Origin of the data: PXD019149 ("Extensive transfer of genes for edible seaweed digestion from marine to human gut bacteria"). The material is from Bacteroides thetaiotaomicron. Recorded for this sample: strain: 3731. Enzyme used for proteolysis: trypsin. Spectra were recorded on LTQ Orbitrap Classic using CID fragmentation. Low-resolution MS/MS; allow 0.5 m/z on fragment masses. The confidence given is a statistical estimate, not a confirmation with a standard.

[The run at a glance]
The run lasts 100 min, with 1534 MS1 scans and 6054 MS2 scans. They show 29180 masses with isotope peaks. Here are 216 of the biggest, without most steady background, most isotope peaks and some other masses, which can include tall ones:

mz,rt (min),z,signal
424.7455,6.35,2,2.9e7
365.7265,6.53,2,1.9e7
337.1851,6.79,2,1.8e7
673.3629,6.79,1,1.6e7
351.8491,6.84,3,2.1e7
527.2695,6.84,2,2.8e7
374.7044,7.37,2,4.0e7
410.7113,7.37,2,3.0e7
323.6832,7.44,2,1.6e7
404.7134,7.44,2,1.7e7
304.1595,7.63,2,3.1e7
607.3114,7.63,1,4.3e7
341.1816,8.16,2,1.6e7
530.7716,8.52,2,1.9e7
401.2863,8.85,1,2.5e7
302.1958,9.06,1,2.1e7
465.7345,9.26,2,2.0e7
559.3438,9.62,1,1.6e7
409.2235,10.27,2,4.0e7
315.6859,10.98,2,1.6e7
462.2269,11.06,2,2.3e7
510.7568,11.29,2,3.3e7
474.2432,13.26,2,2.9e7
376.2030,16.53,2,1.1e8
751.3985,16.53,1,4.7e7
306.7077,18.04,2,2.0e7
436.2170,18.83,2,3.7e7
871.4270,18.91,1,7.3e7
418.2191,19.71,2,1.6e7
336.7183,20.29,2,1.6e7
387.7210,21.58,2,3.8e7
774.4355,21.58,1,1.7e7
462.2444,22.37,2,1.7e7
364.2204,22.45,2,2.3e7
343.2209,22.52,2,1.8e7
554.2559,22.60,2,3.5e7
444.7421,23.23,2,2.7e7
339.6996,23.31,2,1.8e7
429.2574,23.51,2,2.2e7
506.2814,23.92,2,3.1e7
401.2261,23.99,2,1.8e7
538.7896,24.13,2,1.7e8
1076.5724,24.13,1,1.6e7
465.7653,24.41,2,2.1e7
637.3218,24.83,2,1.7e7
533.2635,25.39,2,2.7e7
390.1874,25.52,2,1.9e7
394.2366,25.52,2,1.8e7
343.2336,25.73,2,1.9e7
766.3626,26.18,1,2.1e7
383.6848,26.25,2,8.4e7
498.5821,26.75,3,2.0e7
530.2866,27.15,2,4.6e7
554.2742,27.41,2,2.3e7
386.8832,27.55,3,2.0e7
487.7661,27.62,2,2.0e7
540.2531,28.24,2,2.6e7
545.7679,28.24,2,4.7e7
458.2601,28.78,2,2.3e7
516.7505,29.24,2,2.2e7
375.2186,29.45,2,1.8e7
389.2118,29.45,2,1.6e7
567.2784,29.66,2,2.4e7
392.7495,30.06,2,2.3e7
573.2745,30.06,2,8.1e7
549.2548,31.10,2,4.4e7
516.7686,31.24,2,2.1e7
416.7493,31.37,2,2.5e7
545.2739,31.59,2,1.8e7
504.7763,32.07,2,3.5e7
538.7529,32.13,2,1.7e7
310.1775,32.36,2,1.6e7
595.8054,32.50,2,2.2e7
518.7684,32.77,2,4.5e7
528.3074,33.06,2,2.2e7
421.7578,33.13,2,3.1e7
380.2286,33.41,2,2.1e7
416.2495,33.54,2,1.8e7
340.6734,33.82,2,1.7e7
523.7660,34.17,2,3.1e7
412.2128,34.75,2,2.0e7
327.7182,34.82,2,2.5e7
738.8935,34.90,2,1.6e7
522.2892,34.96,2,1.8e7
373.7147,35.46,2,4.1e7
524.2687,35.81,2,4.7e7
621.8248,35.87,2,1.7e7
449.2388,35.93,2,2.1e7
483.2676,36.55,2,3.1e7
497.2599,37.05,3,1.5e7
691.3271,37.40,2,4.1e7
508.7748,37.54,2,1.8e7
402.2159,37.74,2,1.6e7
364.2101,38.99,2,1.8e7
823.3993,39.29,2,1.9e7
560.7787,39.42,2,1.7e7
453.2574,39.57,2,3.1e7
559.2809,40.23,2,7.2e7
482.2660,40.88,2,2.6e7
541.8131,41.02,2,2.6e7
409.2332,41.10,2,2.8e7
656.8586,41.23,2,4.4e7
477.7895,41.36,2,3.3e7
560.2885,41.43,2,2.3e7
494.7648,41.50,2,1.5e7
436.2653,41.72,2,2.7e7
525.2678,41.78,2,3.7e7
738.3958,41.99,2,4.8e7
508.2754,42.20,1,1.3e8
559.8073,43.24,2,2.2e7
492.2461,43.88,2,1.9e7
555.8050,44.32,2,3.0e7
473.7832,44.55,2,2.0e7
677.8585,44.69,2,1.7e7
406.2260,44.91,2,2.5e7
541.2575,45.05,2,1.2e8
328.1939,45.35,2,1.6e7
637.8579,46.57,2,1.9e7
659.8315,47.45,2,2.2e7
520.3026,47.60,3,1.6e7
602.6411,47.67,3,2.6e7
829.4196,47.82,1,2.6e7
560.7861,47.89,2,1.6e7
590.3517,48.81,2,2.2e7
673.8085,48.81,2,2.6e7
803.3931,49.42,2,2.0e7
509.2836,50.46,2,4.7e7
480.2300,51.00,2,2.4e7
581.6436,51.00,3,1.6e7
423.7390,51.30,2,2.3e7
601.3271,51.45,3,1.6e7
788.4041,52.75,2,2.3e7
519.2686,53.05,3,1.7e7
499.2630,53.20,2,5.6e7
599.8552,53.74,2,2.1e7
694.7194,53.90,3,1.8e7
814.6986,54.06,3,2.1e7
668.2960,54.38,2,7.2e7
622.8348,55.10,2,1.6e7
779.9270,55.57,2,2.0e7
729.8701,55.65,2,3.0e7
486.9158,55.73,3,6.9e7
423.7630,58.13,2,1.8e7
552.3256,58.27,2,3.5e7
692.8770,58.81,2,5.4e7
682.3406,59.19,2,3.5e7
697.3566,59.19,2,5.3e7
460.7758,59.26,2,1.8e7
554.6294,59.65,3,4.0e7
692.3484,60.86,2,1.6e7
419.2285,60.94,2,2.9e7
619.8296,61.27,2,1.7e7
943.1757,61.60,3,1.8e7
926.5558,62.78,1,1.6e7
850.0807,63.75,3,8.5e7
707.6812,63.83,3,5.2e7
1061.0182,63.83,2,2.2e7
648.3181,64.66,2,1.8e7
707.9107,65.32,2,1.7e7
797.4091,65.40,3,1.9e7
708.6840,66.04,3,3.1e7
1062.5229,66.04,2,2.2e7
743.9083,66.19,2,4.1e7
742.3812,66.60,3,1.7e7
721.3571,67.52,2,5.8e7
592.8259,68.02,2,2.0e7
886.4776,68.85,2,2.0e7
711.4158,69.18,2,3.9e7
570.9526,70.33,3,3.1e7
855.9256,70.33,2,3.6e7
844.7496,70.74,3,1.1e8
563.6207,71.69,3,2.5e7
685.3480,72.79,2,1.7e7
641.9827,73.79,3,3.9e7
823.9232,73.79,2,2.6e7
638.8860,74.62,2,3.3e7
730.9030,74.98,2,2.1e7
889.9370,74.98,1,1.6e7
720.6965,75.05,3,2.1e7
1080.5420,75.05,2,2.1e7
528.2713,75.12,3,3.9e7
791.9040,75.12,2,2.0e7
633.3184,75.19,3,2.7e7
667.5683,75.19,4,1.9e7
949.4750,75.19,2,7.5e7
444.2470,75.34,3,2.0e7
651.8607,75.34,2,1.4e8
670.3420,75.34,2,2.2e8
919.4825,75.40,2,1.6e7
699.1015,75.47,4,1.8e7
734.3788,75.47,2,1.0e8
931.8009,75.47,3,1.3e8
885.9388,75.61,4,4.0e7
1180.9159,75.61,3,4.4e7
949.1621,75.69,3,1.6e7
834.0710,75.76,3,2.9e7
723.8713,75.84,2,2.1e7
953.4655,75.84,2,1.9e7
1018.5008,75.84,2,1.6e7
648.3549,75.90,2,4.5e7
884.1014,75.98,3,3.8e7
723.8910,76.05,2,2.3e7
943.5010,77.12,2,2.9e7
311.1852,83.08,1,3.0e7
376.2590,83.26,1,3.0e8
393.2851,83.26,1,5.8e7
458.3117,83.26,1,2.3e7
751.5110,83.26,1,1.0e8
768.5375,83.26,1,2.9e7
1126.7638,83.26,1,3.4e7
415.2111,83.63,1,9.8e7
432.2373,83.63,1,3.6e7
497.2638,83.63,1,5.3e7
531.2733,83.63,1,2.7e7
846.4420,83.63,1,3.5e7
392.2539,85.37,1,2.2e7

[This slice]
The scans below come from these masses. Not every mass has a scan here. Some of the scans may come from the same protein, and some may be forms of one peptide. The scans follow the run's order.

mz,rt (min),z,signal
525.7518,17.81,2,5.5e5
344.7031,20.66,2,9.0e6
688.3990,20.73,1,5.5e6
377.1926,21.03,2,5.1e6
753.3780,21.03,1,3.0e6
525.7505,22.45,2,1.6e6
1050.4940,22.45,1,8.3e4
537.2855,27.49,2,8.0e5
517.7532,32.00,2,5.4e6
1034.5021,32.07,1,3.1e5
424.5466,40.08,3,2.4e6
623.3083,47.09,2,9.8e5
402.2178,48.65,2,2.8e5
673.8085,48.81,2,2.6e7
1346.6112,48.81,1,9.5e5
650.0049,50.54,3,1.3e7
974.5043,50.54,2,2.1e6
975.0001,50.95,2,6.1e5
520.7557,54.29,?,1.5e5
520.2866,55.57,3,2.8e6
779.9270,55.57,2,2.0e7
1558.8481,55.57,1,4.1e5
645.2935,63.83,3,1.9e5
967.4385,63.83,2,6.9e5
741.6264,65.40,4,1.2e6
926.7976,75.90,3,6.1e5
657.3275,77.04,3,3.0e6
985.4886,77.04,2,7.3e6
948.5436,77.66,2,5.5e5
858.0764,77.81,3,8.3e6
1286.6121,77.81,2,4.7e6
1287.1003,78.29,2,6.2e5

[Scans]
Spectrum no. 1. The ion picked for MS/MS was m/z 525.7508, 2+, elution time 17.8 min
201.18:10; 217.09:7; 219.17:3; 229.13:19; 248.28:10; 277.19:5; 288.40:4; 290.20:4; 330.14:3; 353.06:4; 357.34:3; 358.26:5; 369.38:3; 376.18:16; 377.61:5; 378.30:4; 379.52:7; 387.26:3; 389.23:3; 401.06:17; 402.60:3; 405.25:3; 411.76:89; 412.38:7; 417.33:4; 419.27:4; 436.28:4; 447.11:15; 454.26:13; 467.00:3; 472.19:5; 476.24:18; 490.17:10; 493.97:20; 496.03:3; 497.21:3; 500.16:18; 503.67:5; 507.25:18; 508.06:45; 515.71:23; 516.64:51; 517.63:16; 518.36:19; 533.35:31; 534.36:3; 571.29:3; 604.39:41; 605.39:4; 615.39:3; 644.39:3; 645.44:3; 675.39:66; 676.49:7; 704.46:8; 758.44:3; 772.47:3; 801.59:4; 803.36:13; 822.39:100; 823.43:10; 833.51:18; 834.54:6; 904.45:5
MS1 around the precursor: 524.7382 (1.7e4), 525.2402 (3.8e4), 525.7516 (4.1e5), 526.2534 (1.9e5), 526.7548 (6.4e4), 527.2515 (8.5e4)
Peak identities:
| m/z | ion |
|---|---|
| 248.28 | y2+ +TK |
| 436.28 | y4+ +GM |
| 533.35 | y5+ +P |
| 604.39 | y6+ +A |
| 675.39 | y7+ +A |
| 822.39 | y8+ +M[Oxidation] |
| 411.76 | y8++ |
| 476.24 | y9++ +E |
| 229.13 | b2+ +VE |
| 376.18 | b3+ +M[Oxidation] |
| 447.11 | b4+ +A |
| 518.36 | b5+ +A |
| 615.39 | b6+ +P |
| 803.36 | b8+ +GM |
| 904.45 | b9+ +T |
| 358.26 | b3-H2O+ |
| 500.16 | b5-H2O+ |
| 201.18 | a2+ |
| 516.64 | precursor-H2O++ |
| 534.36 | y5+ isotope |
| 605.39 | y6+ isotope |
| 676.49 | y7+ isotope |
| 823.43 | y8+ isotope |
Assignment: VEM[Oxidation]AAPGMTK
Confidence: 0.99
Source protein: Hsp20/alpha crystallin family protein (DW011_06320, A0A0P0FDI3)

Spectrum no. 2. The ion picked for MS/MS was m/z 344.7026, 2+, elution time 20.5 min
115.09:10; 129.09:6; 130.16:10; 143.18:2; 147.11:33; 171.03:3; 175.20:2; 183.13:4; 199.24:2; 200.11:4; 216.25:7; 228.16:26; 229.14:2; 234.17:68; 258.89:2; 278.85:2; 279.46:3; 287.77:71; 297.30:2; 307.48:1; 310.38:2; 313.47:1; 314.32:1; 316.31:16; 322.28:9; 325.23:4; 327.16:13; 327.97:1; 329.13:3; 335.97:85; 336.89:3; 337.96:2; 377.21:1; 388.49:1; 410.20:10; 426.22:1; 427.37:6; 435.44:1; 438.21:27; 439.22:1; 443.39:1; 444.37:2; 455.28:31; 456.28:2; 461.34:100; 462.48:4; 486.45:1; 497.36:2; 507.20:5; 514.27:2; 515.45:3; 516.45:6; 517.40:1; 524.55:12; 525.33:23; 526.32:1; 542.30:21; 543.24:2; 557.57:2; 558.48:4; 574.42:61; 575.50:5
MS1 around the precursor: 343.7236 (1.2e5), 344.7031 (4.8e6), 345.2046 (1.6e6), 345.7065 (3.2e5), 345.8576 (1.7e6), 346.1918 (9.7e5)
Peak identities:
| m/z | ion |
|---|---|
| 147.11 | y1+ +K |
| 234.17 | y2+ +S |
| 461.34 | y4+ +NL |
| 574.42 | y5+ +L |
| 287.77 | y5++ |
| 316.31 | y6++ +G |
| 115.09 | b2+ +GG |
| 228.16 | b3+ +L |
| 455.28 | b5+ +NL |
| 542.30 | b6+ +S |
| 129.09 | y1-H2O+ |
| 130.16 | y1-NH3+ |
| 216.25 | y2-H2O+ |
| 325.23 | b4-NH3+ |
| 438.21 | b5-NH3+ |
| 525.33 | b6-NH3+ |
| 200.11 | a3+ |
| 335.97 | precursor-H2O++ |
| 439.22 | b5-NH3+ isotope |
| 456.28 | b5+ isotope |
| 462.48 | y4+ isotope |
| 526.32 | b6-NH3+ isotope |
| 543.24 | b6+ isotope |
| 575.50 | y5+ isotope |
Assignment: GGLNLSK
Confidence: 0.98
Source protein: Membrane protein (BatF92_40000, A0A679HTW0)

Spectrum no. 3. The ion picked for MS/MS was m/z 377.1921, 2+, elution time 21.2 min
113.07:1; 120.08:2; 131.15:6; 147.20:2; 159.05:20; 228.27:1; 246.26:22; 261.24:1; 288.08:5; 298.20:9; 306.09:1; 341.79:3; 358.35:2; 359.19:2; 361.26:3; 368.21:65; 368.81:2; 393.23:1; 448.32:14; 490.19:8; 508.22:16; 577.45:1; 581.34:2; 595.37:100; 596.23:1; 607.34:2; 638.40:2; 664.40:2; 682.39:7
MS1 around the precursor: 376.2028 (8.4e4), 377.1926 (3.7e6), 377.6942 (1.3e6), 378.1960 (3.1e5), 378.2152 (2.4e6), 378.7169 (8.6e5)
Peak identities:
| m/z | ion |
|---|---|
| 147.20 | y1+ +K |
| 246.26 | y2+ +V |
| 361.26 | y3+ +D |
| 448.32 | y4+ +S |
| 595.37 | y5+ +F |
| 298.20 | y5++ |
| 682.39 | y6+ +S |
| 341.79 | y6++ |
| 159.05 | b2+ +AS |
| 393.23 | b4+ +FS |
| 508.22 | b5+ +D |
| 607.34 | b6+ +V |
| 288.08 | b3-H2O+ |
| 490.19 | b5-H2O+ |
| 131.15 | a2+ |
| 368.21 | precursor-H2O++ |
| 596.23 | y5+ isotope |
Assignment: ASFSDVK
Confidence: 0.99
Source protein: Membrane protein (BatF92_40000, A0A679HTW0)

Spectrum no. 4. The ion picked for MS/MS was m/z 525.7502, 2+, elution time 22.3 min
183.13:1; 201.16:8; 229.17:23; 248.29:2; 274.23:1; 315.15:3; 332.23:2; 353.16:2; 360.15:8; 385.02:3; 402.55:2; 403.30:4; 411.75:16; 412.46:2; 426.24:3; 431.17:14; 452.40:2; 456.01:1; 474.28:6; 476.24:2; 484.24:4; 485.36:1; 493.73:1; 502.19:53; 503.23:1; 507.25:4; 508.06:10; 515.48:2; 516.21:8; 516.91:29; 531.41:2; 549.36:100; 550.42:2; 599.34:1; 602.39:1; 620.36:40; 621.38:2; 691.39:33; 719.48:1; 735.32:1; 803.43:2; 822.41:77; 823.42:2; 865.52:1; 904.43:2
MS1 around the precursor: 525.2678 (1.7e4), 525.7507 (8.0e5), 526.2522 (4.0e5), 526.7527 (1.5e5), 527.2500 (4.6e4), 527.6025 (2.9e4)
Same precursor as scan 1, but 5 min later. A modification may sit on another residue here, which would move the fragments between the two sites. Shared peaks include that scan's b2+, b8+, b9+, y8+, y8++ and y9++.
Peak identities:
| m/z | ion |
|---|---|
| 452.40 | y4+ |
| 549.36 | y5+ +P |
| 620.36 | y6+ +A |
| 691.39 | y7+ +A |
| 822.41 | y8+ +M |
| 411.75 | y8++ |
| 476.24 | y9++ +E |
| 229.17 | b2+ +VE |
| 360.15 | b3+ +M |
| 431.17 | b4+ +A |
| 502.19 | b5+ +A |
| 599.34 | b6+ +P |
| 803.43 | b8+ +GM[Oxidation] |
| 904.43 | b9+ +T |
| 484.24 | b5-H2O+ |
| 201.16 | a2+ |
| 403.30 | a4+ |
| 474.28 | a5+ |
| 516.91 | precursor-H2O++ |
| 485.36 | b5-H2O+ isotope |
| 503.23 | b5+ isotope |
| 550.42 | y5+ isotope |
| 621.38 | y6+ isotope |
| 823.42 | y8+ isotope |
Assignment: VEMAAPGM[Oxidation]TK
Confidence: 0.99
Source protein: Hsp20/alpha crystallin family protein (DW011_06320, A0A0P0FDI3)

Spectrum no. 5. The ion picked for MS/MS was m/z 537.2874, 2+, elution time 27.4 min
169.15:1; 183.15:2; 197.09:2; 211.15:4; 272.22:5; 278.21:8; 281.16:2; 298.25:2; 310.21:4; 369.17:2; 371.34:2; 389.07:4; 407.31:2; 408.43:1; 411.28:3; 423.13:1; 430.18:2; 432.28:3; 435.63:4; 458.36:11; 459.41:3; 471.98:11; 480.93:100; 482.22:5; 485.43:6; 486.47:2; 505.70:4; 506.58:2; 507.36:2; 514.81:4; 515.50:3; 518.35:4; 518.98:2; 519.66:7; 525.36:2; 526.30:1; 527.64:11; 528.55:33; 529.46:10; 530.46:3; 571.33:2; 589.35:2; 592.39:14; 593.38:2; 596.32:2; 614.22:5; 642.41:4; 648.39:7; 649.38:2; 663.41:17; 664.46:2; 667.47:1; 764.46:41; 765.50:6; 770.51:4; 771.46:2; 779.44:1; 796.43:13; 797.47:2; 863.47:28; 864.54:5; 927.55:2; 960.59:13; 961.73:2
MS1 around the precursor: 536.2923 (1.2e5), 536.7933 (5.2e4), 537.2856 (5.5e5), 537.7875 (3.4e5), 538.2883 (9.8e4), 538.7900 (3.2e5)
Peak identities:
| m/z | ion |
|---|---|
| 278.21 | y2+ +MK |
| 592.39 | y5+ +GQE |
| 663.41 | y6+ +A |
| 764.46 | y7+ +T |
| 863.47 | y8+ +V |
| 432.28 | y8++ |
| 960.59 | y9+ +P |
| 480.93 | y9++ |
| 211.15 | b2+ +IP |
| 310.21 | b3+ +V |
| 411.28 | b4+ +T |
| 482.22 | b5+ +A |
| 667.47 | b7+ +GQ |
| 796.43 | b8+ +E |
| 927.55 | b9+ +M |
| 518.35 | y4-NH3+ |
| 471.98 | y9-H2O++ |
| 183.15 | a2+ |
| 528.55 | precursor-H2O++ |
| 593.38 | y5+ isotope |
| 664.46 | y6+ isotope |
| 765.50 | y7+ isotope |
| 797.47 | b8+ isotope |
| 864.54 | y8+ isotope |
| 961.73 | y9+ isotope |
Assignment: IPVTAGQEMK
Confidence: 0.99
Source protein: Biotin carboxyl carrier protein (cfiA_1, A0A139K8B4)

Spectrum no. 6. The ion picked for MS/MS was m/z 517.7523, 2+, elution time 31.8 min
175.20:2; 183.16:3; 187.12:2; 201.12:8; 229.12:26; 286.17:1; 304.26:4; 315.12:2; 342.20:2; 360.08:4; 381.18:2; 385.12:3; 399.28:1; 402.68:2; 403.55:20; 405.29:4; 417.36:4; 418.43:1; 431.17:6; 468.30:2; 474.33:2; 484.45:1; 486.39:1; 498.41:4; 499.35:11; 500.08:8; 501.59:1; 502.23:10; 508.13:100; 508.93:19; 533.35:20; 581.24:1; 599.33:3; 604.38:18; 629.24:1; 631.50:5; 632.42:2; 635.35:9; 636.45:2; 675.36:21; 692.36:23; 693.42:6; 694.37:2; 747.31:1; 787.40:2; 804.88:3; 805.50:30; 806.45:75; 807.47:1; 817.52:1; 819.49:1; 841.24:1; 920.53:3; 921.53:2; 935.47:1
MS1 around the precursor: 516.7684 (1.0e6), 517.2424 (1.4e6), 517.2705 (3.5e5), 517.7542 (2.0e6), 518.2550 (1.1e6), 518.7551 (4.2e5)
Against scan 4, the neutral mass is about 16.00 Da lighter. Recurring here: that scan's b2+, b3+, b4+, b5+ and b6+. Shifted by that mass, divided by the ion's charge: scan 4's y5+ to 533.35, y6+ to 604.38, y7+ to 675.36, y8+ to 806.45, y8++ to 403.55.
Peak identities:
| m/z | ion |
|---|---|
| 533.35 | y5+ |
| 604.38 | y6+ +A |
| 675.36 | y7+ +A |
| 806.45 | y8+ +M |
| 403.55 | y8++ |
| 229.12 | b2+ +VE |
| 360.08 | b3+ +M |
| 431.17 | b4+ +A |
| 502.23 | b5+ +A |
| 599.33 | b6+ +P |
| 342.20 | b3-H2O+ |
| 201.12 | a2+ |
| 807.47 | y8+ isotope |
Assignment: VEMAAPGMTK
Confidence: 0.99
Source protein: Hsp20/alpha crystallin family protein (DW011_06320, A0A0P0FDI3)

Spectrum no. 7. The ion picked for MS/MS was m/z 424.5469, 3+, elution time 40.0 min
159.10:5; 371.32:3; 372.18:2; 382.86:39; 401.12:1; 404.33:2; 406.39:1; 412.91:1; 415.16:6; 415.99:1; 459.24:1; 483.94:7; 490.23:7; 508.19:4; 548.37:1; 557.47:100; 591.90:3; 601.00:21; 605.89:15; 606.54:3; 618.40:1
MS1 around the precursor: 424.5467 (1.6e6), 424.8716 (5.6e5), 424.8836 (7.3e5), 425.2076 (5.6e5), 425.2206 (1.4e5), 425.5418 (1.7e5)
Relative to scan 3, the neutral mass is about 518.25 Da heavier. Shared peaks include scan 3's b2+ and b5+. Moved by the same mass, divided by the ion's charge: that scan's y5++ to 557.47 (y9++ here), y6++ to 601.00 (y10++ here).
Peak identities:
| m/z | ion |
|---|---|
| 382.86 | y6++ |
| 483.94 | y8++ +SD |
| 557.47 | y9++ +F |
| 601.00 | y10++ +S |
| 159.10 | b2+ +AS |
| 508.19 | b5+ +FSD |
| 591.90 | y10-H2O++ |
Assignment: ASFSDVKENFK
Confidence: 0.99
Source protein: Membrane protein (BatF92_40000, A0A679HTW0)

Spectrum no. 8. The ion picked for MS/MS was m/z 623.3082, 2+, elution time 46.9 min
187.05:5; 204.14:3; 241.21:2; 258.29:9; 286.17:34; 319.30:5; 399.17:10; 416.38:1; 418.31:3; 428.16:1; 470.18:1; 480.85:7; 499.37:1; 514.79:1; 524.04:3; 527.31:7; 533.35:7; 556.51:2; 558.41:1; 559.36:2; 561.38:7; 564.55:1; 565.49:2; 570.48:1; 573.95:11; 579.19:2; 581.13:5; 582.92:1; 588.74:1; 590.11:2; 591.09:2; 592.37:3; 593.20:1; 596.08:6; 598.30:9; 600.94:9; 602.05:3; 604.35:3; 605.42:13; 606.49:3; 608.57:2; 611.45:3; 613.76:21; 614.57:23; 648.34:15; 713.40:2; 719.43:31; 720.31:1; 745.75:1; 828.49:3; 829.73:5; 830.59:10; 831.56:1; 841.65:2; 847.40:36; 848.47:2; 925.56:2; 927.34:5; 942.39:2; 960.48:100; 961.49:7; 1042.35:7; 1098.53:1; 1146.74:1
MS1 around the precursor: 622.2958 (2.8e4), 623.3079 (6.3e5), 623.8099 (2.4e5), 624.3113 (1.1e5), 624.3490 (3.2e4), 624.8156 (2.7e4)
Peak identities:
| m/z | ion |
|---|---|
| 204.14 | y2+ +GK |
| 319.30 | y3+ +D |
| 418.31 | y4+ +V |
| 533.35 | y5+ +D |
| 648.34 | y6+ +D |
| 719.43 | y7+ +A |
| 847.40 | y8+ +Q |
| 960.48 | y9+ +L |
| 480.85 | y9++ |
| 573.95 | y10++ +W |
| 286.17 | b2+ +VW |
| 399.17 | b3+ +L |
| 527.31 | b4+ +Q |
| 598.30 | b5+ +A |
| 713.40 | b6+ +D |
| 828.49 | b7+ +D |
| 927.34 | b8+ +V |
| 1042.35 | b9+ +D |
| 187.05 | y2-NH3+ |
| 258.29 | a2+ or y5-H2O++ |
| 614.57 | precursor-H2O++ |
| 720.31 | y7+ isotope |
| 848.47 | y8+ isotope |
| 961.49 | y9+ isotope |
Assignment: VWLQADDVDGK
Confidence: 0.99
Source protein: SufE family protein (GAN75_22065, A0A7J5JKF1)

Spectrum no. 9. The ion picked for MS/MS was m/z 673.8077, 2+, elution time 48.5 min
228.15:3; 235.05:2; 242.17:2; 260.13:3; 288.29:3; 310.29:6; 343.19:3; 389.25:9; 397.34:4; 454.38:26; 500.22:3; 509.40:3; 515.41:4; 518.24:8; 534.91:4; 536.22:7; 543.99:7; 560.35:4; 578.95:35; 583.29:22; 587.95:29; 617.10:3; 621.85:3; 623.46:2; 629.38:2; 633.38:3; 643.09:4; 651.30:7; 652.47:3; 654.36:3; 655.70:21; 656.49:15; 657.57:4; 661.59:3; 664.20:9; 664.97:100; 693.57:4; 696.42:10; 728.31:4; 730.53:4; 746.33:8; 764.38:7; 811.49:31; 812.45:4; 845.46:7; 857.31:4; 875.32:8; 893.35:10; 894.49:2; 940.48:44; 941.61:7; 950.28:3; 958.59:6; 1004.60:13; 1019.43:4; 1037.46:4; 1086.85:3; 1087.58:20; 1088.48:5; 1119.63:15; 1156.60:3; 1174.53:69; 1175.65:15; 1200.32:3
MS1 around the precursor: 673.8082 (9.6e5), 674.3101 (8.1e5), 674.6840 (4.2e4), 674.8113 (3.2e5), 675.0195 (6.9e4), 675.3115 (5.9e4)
Peak identities:
| m/z | ion |
|---|---|
| 310.29 | y2+ +YK |
| 397.34 | y3+ +S |
| 454.38 | y4+ +G |
| 583.29 | y5+ +E |
| 696.42 | y6+ +I |
| 811.49 | y7+ +D |
| 940.48 | y8+ +E |
| 1087.58 | y9+ +F |
| 1174.53 | y10+ +S |
| 587.95 | y10++ |
| 260.13 | b3+ +TAS |
| 536.22 | b5+ +FE |
| 651.30 | b6+ +D |
| 764.38 | b7+ +I |
| 893.35 | b8+ +E |
| 1037.46 | b10+ +GS |
| 1156.60 | y10-H2O+ |
| 578.95 | y10-H2O++ |
| 242.17 | b3-H2O+ |
| 389.25 | b4-H2O+ |
| 518.24 | b5-H2O+ |
| 633.38 | b6-H2O+ |
| 746.33 | b7-H2O+ |
| 875.32 | b8-H2O+ |
| 1019.43 | b10-H2O+ |
| 664.97 | precursor-H2O++ |
| 652.47 | b6+ isotope |
| 812.45 | y7+ isotope |
| 894.49 | b8+ isotope |
| 941.61 | y8+ isotope |
| 1088.48 | y9+ isotope |
| 1175.65 | y10+ isotope |
Assignment: TASFEDIEGSYK
Confidence: 0.99
Source protein: Membrane protein (BatF92_40000, A0A679HTW0)

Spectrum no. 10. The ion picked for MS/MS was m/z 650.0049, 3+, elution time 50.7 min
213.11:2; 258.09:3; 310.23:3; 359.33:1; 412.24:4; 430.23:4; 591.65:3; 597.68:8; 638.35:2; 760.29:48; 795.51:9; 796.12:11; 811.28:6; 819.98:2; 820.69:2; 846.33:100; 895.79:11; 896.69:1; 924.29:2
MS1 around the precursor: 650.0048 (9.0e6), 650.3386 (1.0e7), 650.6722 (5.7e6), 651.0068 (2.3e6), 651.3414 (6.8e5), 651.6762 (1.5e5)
Peak identities:
| m/z | ion |
|---|---|
| 310.23 | y2+ +YK |
| 760.29 | y13++ |
| 795.51 | y14++ +A |
| 846.33 | y15++ +T |
| 895.79 | y16++ +V |
| 597.68 | y16+++ |
| 258.09 | b3+ +TGV |
| 359.33 | b4+ +T |
| 430.23 | b5+ +A |
| 819.98 | b16++ |
| 412.24 | b5-H2O+ |
Assignment: TGVTAPAINVIENDKDYK
Confidence: 0.90
Source protein: Hsp20/alpha crystallin family protein (DW011_06320, A0A0P0FDI3)

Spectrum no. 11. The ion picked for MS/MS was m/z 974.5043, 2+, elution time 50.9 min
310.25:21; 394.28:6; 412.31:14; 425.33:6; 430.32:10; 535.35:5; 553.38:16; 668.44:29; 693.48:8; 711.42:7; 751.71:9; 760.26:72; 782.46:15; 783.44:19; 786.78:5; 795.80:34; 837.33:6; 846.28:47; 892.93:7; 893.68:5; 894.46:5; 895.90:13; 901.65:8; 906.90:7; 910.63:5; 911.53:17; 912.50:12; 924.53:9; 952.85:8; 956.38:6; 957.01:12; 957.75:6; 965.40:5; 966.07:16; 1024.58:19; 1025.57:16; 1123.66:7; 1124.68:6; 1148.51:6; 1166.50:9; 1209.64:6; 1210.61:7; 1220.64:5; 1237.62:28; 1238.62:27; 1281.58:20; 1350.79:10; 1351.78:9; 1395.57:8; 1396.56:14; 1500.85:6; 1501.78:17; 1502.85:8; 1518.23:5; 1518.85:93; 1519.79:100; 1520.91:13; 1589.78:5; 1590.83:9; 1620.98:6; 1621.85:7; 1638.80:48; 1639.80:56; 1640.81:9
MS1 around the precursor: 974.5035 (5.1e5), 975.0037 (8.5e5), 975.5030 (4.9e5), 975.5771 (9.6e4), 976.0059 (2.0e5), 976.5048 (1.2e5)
Same neutral mass as scan 10, in a different charge state and at about the same time. The peaks in common include that scan's b5+, y2+, y13++, y14++ and y15++.
Peak identities:
| m/z | ion |
|---|---|
| 310.25 | y2+ +YK |
| 425.33 | y3+ +D |
| 553.38 | y4+ +K |
| 668.44 | y5+ +D |
| 782.46 | y6+ +N |
| 911.53 | y7+ +E |
| 1024.58 | y8+ +I |
| 1123.66 | y9+ +V |
| 1237.62 | y10+ +N |
| 1350.79 | y11+ +I |
| 1518.85 | y13+ +PA |
| 760.26 | y13++ |
| 1589.78 | y14+ +A |
| 795.80 | y14++ |
| 846.28 | y15++ +T |
| 430.32 | b5+ |
| 924.53 | b10+ |
| 1638.80 | b16+ |
| 901.65 | b17++ +Y |
| 535.35 | y4-H2O+ |
| 1220.64 | y10-NH3+ |
| 1500.85 | y13-H2O+ |
| 1501.78 | y13-NH3+ |
| 412.31 | b5-H2O+ |
| 693.48 | b8-H2O+ |
| 1620.98 | b16-H2O+ |
| 1621.85 | b16-NH3+ |
| 912.50 | y7+ isotope |
| 1124.68 | y9+ isotope |
| 1238.62 | y10+ isotope |
| 1351.78 | y11+ isotope |
| 1502.85 | y13-NH3+ isotope |
| 1519.79 | y13+ isotope |
| 1639.80 | b16+ isotope |
Assignment: TGVTAPAINVIENDKDYK
Confidence: 0.99
Source protein: Hsp20/alpha crystallin family protein (DW011_06320, A0A0P0FDI3)

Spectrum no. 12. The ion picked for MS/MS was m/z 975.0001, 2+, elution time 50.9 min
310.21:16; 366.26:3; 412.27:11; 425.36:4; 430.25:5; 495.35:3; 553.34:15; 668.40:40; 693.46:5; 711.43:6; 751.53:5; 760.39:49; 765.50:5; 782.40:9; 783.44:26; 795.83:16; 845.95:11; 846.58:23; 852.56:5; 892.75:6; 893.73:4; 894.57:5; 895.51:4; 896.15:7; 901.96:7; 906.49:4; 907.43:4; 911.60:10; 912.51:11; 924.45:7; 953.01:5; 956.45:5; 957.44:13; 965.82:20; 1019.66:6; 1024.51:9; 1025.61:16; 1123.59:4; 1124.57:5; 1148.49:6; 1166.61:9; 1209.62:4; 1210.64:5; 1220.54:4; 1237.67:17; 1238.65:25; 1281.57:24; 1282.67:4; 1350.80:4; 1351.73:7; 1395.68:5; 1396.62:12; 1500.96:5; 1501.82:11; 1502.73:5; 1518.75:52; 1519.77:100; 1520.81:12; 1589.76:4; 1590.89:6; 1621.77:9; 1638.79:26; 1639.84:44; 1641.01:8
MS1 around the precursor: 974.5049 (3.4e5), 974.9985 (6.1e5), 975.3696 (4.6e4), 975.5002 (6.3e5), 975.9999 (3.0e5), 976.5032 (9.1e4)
Relative to scan 11, this peptide measures about 0.99 Da heavier. Recurring here: scan 11's b17++, y2+, y3+, y4+, y5+, y13++, y14++ and y15++.
Peak identities:
| m/z | ion |
|---|---|
| 310.21 | y2+ +YK |
| 425.36 | y3+ +D |
| 553.34 | y4+ +K |
| 668.40 | y5+ +D |
| 783.44 | y6+ +N[Deamidated] |
| 912.51 | y7+ +E |
| 1025.61 | y8+ +I |
| 1124.57 | y9+ +V |
| 1238.65 | y10+ +N |
| 1351.73 | y11+ +I |
| 1519.77 | y13+ +PA |
| 760.39 | y13++ |
| 1590.89 | y14+ +A |
| 795.83 | y14++ |
| 846.58 | y15++ +T |
| 896.15 | y16++ +V |
| 430.25 | b5+ |
| 711.43 | b8+ +PAI |
| 1166.61 | b12+ |
| 1281.57 | b13+ +N[Deamidated] |
| 1396.62 | b14+ +D |
| 1639.84 | b16+ +KD |
| 901.96 | b17++ +Y |
| 765.50 | y6-H2O+ |
| 894.57 | y7-H2O+ |
| 1220.54 | y10-H2O+ |
| 1501.82 | y13-H2O+ |
| 751.53 | y13-H2O++ |
| 412.27 | b5-H2O+ |
| 693.46 | b8-H2O+ |
| 906.49 | b10-H2O+ |
| 1019.66 | b11-H2O+ |
| 1621.77 | b16-H2O+ |
| 965.82 | precursor-H2O++ |
| 895.51 | y7-H2O+ isotope |
| 1282.67 | b13+ isotope |
| 1520.81 | y13+ isotope |
| 1641.01 | b16+ isotope |
Assignment: TGVTAPAINVIEN[Deamidated]DKDYK
Confidence: 0.99
Source protein: Hsp20/alpha crystallin family protein (DW011_06320, A0A0P0FDI3)

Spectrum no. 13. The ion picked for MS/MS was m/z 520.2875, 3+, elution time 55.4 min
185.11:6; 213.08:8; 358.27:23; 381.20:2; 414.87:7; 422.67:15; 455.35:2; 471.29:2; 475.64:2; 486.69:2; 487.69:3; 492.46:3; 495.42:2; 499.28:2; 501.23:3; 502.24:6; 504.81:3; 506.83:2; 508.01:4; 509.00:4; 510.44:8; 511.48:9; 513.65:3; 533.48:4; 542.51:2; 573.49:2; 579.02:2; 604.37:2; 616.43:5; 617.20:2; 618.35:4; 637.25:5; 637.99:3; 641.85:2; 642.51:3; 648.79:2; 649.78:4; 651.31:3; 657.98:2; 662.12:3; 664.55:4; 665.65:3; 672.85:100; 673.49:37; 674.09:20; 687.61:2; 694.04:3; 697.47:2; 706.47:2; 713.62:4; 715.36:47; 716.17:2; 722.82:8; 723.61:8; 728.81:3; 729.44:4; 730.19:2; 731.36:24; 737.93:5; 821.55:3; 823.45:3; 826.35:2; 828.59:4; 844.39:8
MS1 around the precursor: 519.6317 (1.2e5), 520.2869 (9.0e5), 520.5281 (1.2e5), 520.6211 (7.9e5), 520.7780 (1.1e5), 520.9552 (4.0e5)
Peak identities:
| m/z | ion |
|---|---|
| 715.36 | y6+ |
| 828.59 | y7+ +L |
| 414.87 | y7++ |
| 731.36 | b6+ |
| 844.39 | b7+ +L |
| 422.67 | b7++ |
| 358.27 | y6++ or y3-NH3+ |
| 716.17 | y6+ isotope |
Assignment: FQQTILLPENVEK
Confidence: 0.99
Source protein: Hsp20/alpha crystallin family protein (DW011_06320, A0A0P0FDI3)

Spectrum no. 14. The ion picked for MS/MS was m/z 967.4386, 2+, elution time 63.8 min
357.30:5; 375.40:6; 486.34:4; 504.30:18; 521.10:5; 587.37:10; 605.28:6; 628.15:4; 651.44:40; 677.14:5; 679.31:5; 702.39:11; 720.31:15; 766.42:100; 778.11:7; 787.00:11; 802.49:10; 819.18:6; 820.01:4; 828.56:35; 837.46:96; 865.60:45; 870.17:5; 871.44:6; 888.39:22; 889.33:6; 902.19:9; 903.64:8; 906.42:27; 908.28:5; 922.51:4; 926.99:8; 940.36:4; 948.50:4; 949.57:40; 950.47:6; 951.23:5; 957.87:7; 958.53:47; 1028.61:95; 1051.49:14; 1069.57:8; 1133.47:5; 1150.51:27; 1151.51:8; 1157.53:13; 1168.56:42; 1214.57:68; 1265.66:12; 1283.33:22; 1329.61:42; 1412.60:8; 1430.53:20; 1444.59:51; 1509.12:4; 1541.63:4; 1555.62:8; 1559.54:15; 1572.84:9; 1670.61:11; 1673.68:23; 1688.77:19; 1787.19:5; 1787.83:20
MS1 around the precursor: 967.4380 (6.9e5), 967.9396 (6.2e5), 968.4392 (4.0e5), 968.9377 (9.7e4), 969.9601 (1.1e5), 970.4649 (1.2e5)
Peak identities:
| m/z | ion |
|---|---|
| 375.40 | y3+ +EVK |
| 504.30 | y4+ +E |
| 651.44 | y5+ +F |
| 766.42 | y6+ +D |
| 865.60 | y7+ +V |
| 1028.61 | y8+ +Y |
| 1157.53 | y9+ +E |
| 1214.57 | y10+ +G |
| 1329.61 | y11+ +D |
| 1444.59 | y12+ +D |
| 1572.84 | y13+ +Q |
| 787.00 | y13++ |
| 1673.68 | y14+ +T |
| 837.46 | y14++ |
| 605.28 | b5+ |
| 720.31 | b6+ +D |
| 906.42 | b8+ +GE |
| 1069.57 | b9+ +Y |
| 1168.56 | b10+ +V |
| 1430.53 | b12+ +DF |
| 1559.54 | b13+ +E |
| 1688.77 | b14+ +E |
| 1787.83 | b15+ +V |
| 357.30 | y3-H2O+ |
| 486.34 | y4-H2O+ |
| 1555.62 | y13-NH3+ |
| 828.56 | y14-H2O++ |
| 587.37 | b5-H2O+ |
| 702.39 | b6-H2O+ |
| 888.39 | b8-H2O+ |
| 1051.49 | b9-H2O+ |
| 1150.51 | b10-H2O+ |
| 1265.66 | b11-H2O+ |
| 1412.60 | b12-H2O+ |
| 1541.63 | b13-H2O+ |
| 1670.61 | b14-H2O+ |
| 958.53 | precursor-H2O++ |
Assignment: IFTQDDGEYVDFEEVK
Confidence: 0.99
Source protein: DUF4834 family protein (K0H07_21640, A0AAW4ZG59)

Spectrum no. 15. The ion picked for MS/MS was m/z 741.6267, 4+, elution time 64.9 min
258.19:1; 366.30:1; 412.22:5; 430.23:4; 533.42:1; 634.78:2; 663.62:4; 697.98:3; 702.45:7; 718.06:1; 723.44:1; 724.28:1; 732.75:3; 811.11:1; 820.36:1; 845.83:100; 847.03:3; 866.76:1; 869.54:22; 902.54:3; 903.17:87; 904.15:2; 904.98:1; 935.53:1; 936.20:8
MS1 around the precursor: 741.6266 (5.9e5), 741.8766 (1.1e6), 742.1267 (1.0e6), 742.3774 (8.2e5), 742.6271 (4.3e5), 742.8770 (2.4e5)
Peak identities:
| m/z | ion |
|---|---|
| 663.62 | y12++ |
| 845.83 | y23+++ |
| 869.54 | y24+++ +A |
| 903.17 | y25+++ +T |
| 936.20 | y26+++ +V |
| 430.23 | b5+ |
| 412.22 | b5-H2O+ |
Assignment: TGVTAPAINVIENDKDYKVEMAAPGMTK
Confidence: 0.60
Runners-up: none of these (confidence 0.40)
Source protein: Hsp20/alpha crystallin family protein (DW011_06320, A0A0P0FDI3), if the peptide is right

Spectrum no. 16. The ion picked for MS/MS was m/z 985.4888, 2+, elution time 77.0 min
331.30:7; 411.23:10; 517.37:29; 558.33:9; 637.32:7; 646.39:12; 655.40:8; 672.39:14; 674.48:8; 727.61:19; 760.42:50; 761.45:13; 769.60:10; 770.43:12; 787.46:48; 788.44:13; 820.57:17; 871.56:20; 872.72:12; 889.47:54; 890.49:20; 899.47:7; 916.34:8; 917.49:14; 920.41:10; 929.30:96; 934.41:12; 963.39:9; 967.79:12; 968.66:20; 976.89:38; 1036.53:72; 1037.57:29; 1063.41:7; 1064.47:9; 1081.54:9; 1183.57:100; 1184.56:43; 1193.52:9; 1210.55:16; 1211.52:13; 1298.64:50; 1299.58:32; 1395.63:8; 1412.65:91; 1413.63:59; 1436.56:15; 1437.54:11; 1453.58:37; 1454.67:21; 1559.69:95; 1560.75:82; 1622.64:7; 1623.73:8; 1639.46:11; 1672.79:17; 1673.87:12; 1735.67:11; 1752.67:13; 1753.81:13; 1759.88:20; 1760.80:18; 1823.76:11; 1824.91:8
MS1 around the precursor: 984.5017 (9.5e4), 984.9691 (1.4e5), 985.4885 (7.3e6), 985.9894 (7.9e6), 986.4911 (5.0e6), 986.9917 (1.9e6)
Peak identities:
| m/z | ion |
|---|---|
| 331.30 | y3+ +LAK |
| 517.37 | y4+ +W |
| 646.39 | y5+ +E |
| 760.42 | y6+ +N |
| 889.47 | y7+ +E |
| 1036.53 | y8+ +F |
| 1183.57 | y9+ +F |
| 1298.64 | y10+ +D |
| 1412.65 | y11+ +N |
| 1559.69 | y12+ +F |
| 1672.79 | y13+ +I |
| 1759.88 | y14+ +S |
| 929.30 | y15++ +P |
| 411.23 | b4+ |
| 558.33 | b5+ +F |
| 672.39 | b6+ +N |
| 787.46 | b7+ +D |
| 934.41 | b8+ +F |
| 1081.54 | b9+ +F |
| 1210.55 | b10+ +E |
| 1453.58 | b12+ +NE |
| 1823.76 | b15+ +WLA |
| 1395.63 | y11-NH3+ |
| 655.40 | b6-NH3+ |
| 770.43 | b7-NH3+ |
| 916.34 | b8-H2O+ |
| 917.49 | b8-NH3+ |
| 1063.41 | b9-H2O+ |
| 1064.47 | b9-NH3+ |
| 1193.52 | b10-NH3+ |
| 1436.56 | b12-NH3+ |
| 1622.64 | b13-NH3+ |
| 871.56 | y14-H2O++ or y7-H2O+ |
| 976.89 | precursor-H2O++ |
| 761.45 | y6+ isotope |
| 788.44 | b7+ isotope |
| 890.49 | y7+ isotope |
| 1037.57 | y8+ isotope |
| 1184.56 | y9+ isotope |
| 1211.52 | b10+ isotope |
| 1299.58 | y10+ isotope |
| 1413.63 | y11+ isotope |
| 1437.54 | b12-NH3+ isotope |
| 1454.67 | b12+ isotope |
| 1560.75 | y12+ isotope |
| 1623.73 | b13-NH3+ isotope |
| 1673.87 | y13+ isotope |
| 1760.80 | y14+ isotope |
| 1824.91 | b15+ isotope |
Assignment: LPSIFNDFFENEWLAK
Confidence: 0.99
Source protein: Hsp20/alpha crystallin family protein (DW011_06320, A0A0P0FDI3)

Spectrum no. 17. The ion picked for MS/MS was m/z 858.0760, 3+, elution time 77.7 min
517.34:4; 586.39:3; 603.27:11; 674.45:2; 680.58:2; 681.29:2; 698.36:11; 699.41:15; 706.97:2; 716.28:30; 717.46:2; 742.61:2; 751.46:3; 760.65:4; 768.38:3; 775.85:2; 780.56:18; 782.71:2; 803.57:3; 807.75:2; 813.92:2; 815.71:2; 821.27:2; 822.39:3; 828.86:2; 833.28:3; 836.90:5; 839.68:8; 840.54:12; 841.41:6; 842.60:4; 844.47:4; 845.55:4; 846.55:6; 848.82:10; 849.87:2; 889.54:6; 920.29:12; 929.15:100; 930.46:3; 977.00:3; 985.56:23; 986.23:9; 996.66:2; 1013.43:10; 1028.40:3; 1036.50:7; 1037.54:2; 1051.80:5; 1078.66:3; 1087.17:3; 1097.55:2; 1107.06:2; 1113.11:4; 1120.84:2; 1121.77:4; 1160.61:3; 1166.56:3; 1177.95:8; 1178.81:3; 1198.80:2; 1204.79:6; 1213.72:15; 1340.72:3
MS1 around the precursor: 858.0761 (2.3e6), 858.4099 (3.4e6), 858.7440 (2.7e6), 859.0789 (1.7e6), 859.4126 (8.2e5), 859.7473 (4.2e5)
Against scan 16, the neutral mass is about 602.24 Da heavier. The peaks in common include scan 16's y4+, y7+, y8+ and y15++. Moved by the same mass: that scan's b4+ to 1013.43 (b9+ here), b5+ to 1160.61 (b10+ here).
Peak identities:
| m/z | ion |
|---|---|
| 517.34 | y4+ |
| 889.54 | y7+ +ENE |
| 1036.50 | y8+ +F |
| 706.97 | y11++ +NDF |
| 780.56 | y12++ +F |
| 836.90 | y13++ +I |
| 929.15 | y15++ +PS |
| 1078.66 | y17++ +WL |
| 603.27 | b5+ |
| 716.28 | b6+ +L |
| 1013.43 | b9+ +PSI |
| 1160.61 | b10+ +F |
| 1177.95 | b19++ |
| 1213.72 | b20++ +A |
| 699.41 | b6-NH3+ |
| 920.29 | y15-H2O++ or y15-NH3++ |
| 985.56 | y16++ or a9+ |
| 717.46 | b6+ isotope |
| 1037.54 | y8+ isotope |
Assignment: TNSNWLPSIFNDFFENEWLAK
Confidence: 0.99
Source protein: Hsp20/alpha crystallin family protein (DW011_06320, A0A0P0FDI3)

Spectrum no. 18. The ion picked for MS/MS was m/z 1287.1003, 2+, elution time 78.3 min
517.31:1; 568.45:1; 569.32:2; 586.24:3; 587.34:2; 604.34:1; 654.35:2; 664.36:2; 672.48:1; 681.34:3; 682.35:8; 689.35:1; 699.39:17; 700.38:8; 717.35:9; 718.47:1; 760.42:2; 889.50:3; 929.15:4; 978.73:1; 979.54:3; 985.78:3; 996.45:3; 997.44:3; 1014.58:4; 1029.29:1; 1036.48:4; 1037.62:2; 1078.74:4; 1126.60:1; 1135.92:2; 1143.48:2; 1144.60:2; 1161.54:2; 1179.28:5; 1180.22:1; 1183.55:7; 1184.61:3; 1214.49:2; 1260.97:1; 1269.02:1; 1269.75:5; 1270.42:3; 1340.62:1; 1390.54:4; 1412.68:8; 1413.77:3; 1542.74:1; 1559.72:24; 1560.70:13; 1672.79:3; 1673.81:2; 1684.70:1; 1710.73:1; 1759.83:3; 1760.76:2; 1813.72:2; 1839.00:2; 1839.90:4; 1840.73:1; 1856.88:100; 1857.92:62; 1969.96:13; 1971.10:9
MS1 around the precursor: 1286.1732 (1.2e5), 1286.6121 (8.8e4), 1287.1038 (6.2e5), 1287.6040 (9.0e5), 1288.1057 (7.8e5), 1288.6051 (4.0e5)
Relative to scan 17, this peptide measures about 0.98 Da heavier. The peaks in common include that scan's y4+, y7+, y8+, y15++ and y17++.
Peak identities:
| m/z | ion |
|---|---|
| 517.31 | y4+ |
| 760.42 | y6+ +NE |
| 889.50 | y7+ +E |
| 1036.48 | y8+ +F |
| 1183.55 | y9+ +F |
| 1412.68 | y11+ +ND |
| 1559.72 | y12+ +F |
| 1672.79 | y13+ +I |
| 1759.83 | y14+ +S |
| 1856.88 | y15+ +P |
| 929.15 | y15++ |
| 1969.96 | y16+ +L |
| 1078.74 | y17++ +W |
| 1179.28 | y19++ +SN |
| 717.35 | b6+ |
| 1014.58 | b9+ +PSI |
| 1161.54 | b10+ +F |
| 1390.54 | b12+ +ND |
| 1813.72 | b15+ +FFE |
| 1839.00 | y15-H2O+ |
| 1839.90 | y15-NH3+ |
| 586.24 | b5-H2O+ |
| 699.39 | b6-H2O+ |
| 996.45 | b9-H2O+ |
| 997.44 | b9-NH3+ |
| 718.47 | b6+ isotope |
| 1037.62 | y8+ isotope |
| 1184.61 | y9+ isotope |
| 1413.77 | y11+ isotope |
| 1560.70 | y12+ isotope |
| 1673.81 | y13+ isotope |
| 1760.76 | y14+ isotope |
| 1840.73 | y15-NH3+ isotope |
| 1857.92 | y15+ isotope |
| 1971.10 | y16+ isotope |
Assignment: TN[Deamidated]SNWLPSIFNDFFENEWLAK
Confidence: 0.55
Runners-up: TNSN[Deamidated]WLPSIFNDFFENEWLAK (confidence 0.40)
Source protein: Hsp20/alpha crystallin family protein (DW011_06320, A0A0P0FDI3)

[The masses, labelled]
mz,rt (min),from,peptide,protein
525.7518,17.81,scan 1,VEM[Oxidation]AAPGMTK,Hsp20/alpha crystallin family protein (A0A0P0FDI3)
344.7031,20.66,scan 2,GGLNLSK,Membrane protein (A0A679HTW0)
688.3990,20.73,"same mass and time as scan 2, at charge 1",GGLNLSK,Membrane protein (A0A679HTW0)
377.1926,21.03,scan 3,ASFSDVK,Membrane protein (A0A679HTW0)
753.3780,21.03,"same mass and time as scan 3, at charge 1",ASFSDVK,Membrane protein (A0A679HTW0)
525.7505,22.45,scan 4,VEMAAPGM[Oxidation]TK,Hsp20/alpha crystallin family protein (A0A0P0FDI3)
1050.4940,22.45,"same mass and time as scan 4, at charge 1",VEMAAPGM[Oxidation]TK,Hsp20/alpha crystallin family protein (A0A0P0FDI3)
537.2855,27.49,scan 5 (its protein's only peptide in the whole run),IPVTAGQEMK,Biotin carboxyl carrier protein (A0A139K8B4) (rests on one peptide)
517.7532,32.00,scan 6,VEMAAPGMTK,Hsp20/alpha crystallin family protein (A0A0P0FDI3)
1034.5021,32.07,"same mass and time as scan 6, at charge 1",VEMAAPGMTK,Hsp20/alpha crystallin family protein (A0A0P0FDI3)
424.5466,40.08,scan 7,ASFSDVKENFK,Membrane protein (A0A679HTW0)
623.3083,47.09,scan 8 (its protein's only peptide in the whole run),VWLQADDVDGK,SufE family protein (A0A7J5JKF1) (rests on one peptide)
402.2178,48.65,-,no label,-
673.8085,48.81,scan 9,TASFEDIEGSYK,Membrane protein (A0A679HTW0)
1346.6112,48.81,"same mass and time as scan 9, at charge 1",TASFEDIEGSYK,Membrane protein (A0A679HTW0)
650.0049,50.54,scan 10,TGVTAPAINVIENDKDYK,Hsp20/alpha crystallin family protein (A0A0P0FDI3)
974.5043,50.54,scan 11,TGVTAPAINVIENDKDYK,Hsp20/alpha crystallin family protein (A0A0P0FDI3)
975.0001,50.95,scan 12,TGVTAPAINVIEN[Deamidated]DKDYK,Hsp20/alpha crystallin family protein (A0A0P0FDI3)
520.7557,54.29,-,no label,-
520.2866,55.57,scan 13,FQQTILLPENVEK,Hsp20/alpha crystallin family protein (A0A0P0FDI3)
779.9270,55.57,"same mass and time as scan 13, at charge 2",FQQTILLPENVEK,Hsp20/alpha crystallin family protein (A0A0P0FDI3)
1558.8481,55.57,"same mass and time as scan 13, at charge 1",FQQTILLPENVEK,Hsp20/alpha crystallin family protein (A0A0P0FDI3)
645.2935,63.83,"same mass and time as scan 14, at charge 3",IFTQDDGEYVDFEEVK,DUF4834 family protein (A0AAW4ZG59)
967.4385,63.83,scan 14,IFTQDDGEYVDFEEVK,DUF4834 family protein (A0AAW4ZG59)
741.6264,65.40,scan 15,TGVTAPAINVIENDKDYKVEMAAPGMTK (uncertain),"Hsp20/alpha crystallin family protein (A0A0P0FDI3), if the peptide is right"
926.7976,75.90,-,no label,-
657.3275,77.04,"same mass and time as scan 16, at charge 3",LPSIFNDFFENEWLAK,Hsp20/alpha crystallin family protein (A0A0P0FDI3)
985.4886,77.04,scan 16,LPSIFNDFFENEWLAK,Hsp20/alpha crystallin family protein (A0A0P0FDI3)
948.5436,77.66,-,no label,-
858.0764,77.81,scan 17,TNSNWLPSIFNDFFENEWLAK,Hsp20/alpha crystallin family protein (A0A0P0FDI3)
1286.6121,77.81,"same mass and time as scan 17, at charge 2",TNSNWLPSIFNDFFENEWLAK,Hsp20/alpha crystallin family protein (A0A0P0FDI3)
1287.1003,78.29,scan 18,TN[Deamidated]SNWLPSIFNDFFENEWLAK (site uncertain),Hsp20/alpha crystallin family protein (A0A0P0FDI3)

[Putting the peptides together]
- Scans 1, 4, 6, 10, 11, 12, 13, 16, 17 and 18: 5 peptides of Hsp20/alpha crystallin family protein (DW011_06320, A0A0P0FDI3). These scans cover residues 6-54 and 96-108 of its 142 residues. Scan 15 may belong here too.
- Scans 2, 3, 7 and 9: 4 peptides of Membrane protein (BatF92_40000, A0A679HTW0). These scans cover residues 30-47 and 173-184 of its 196 residues.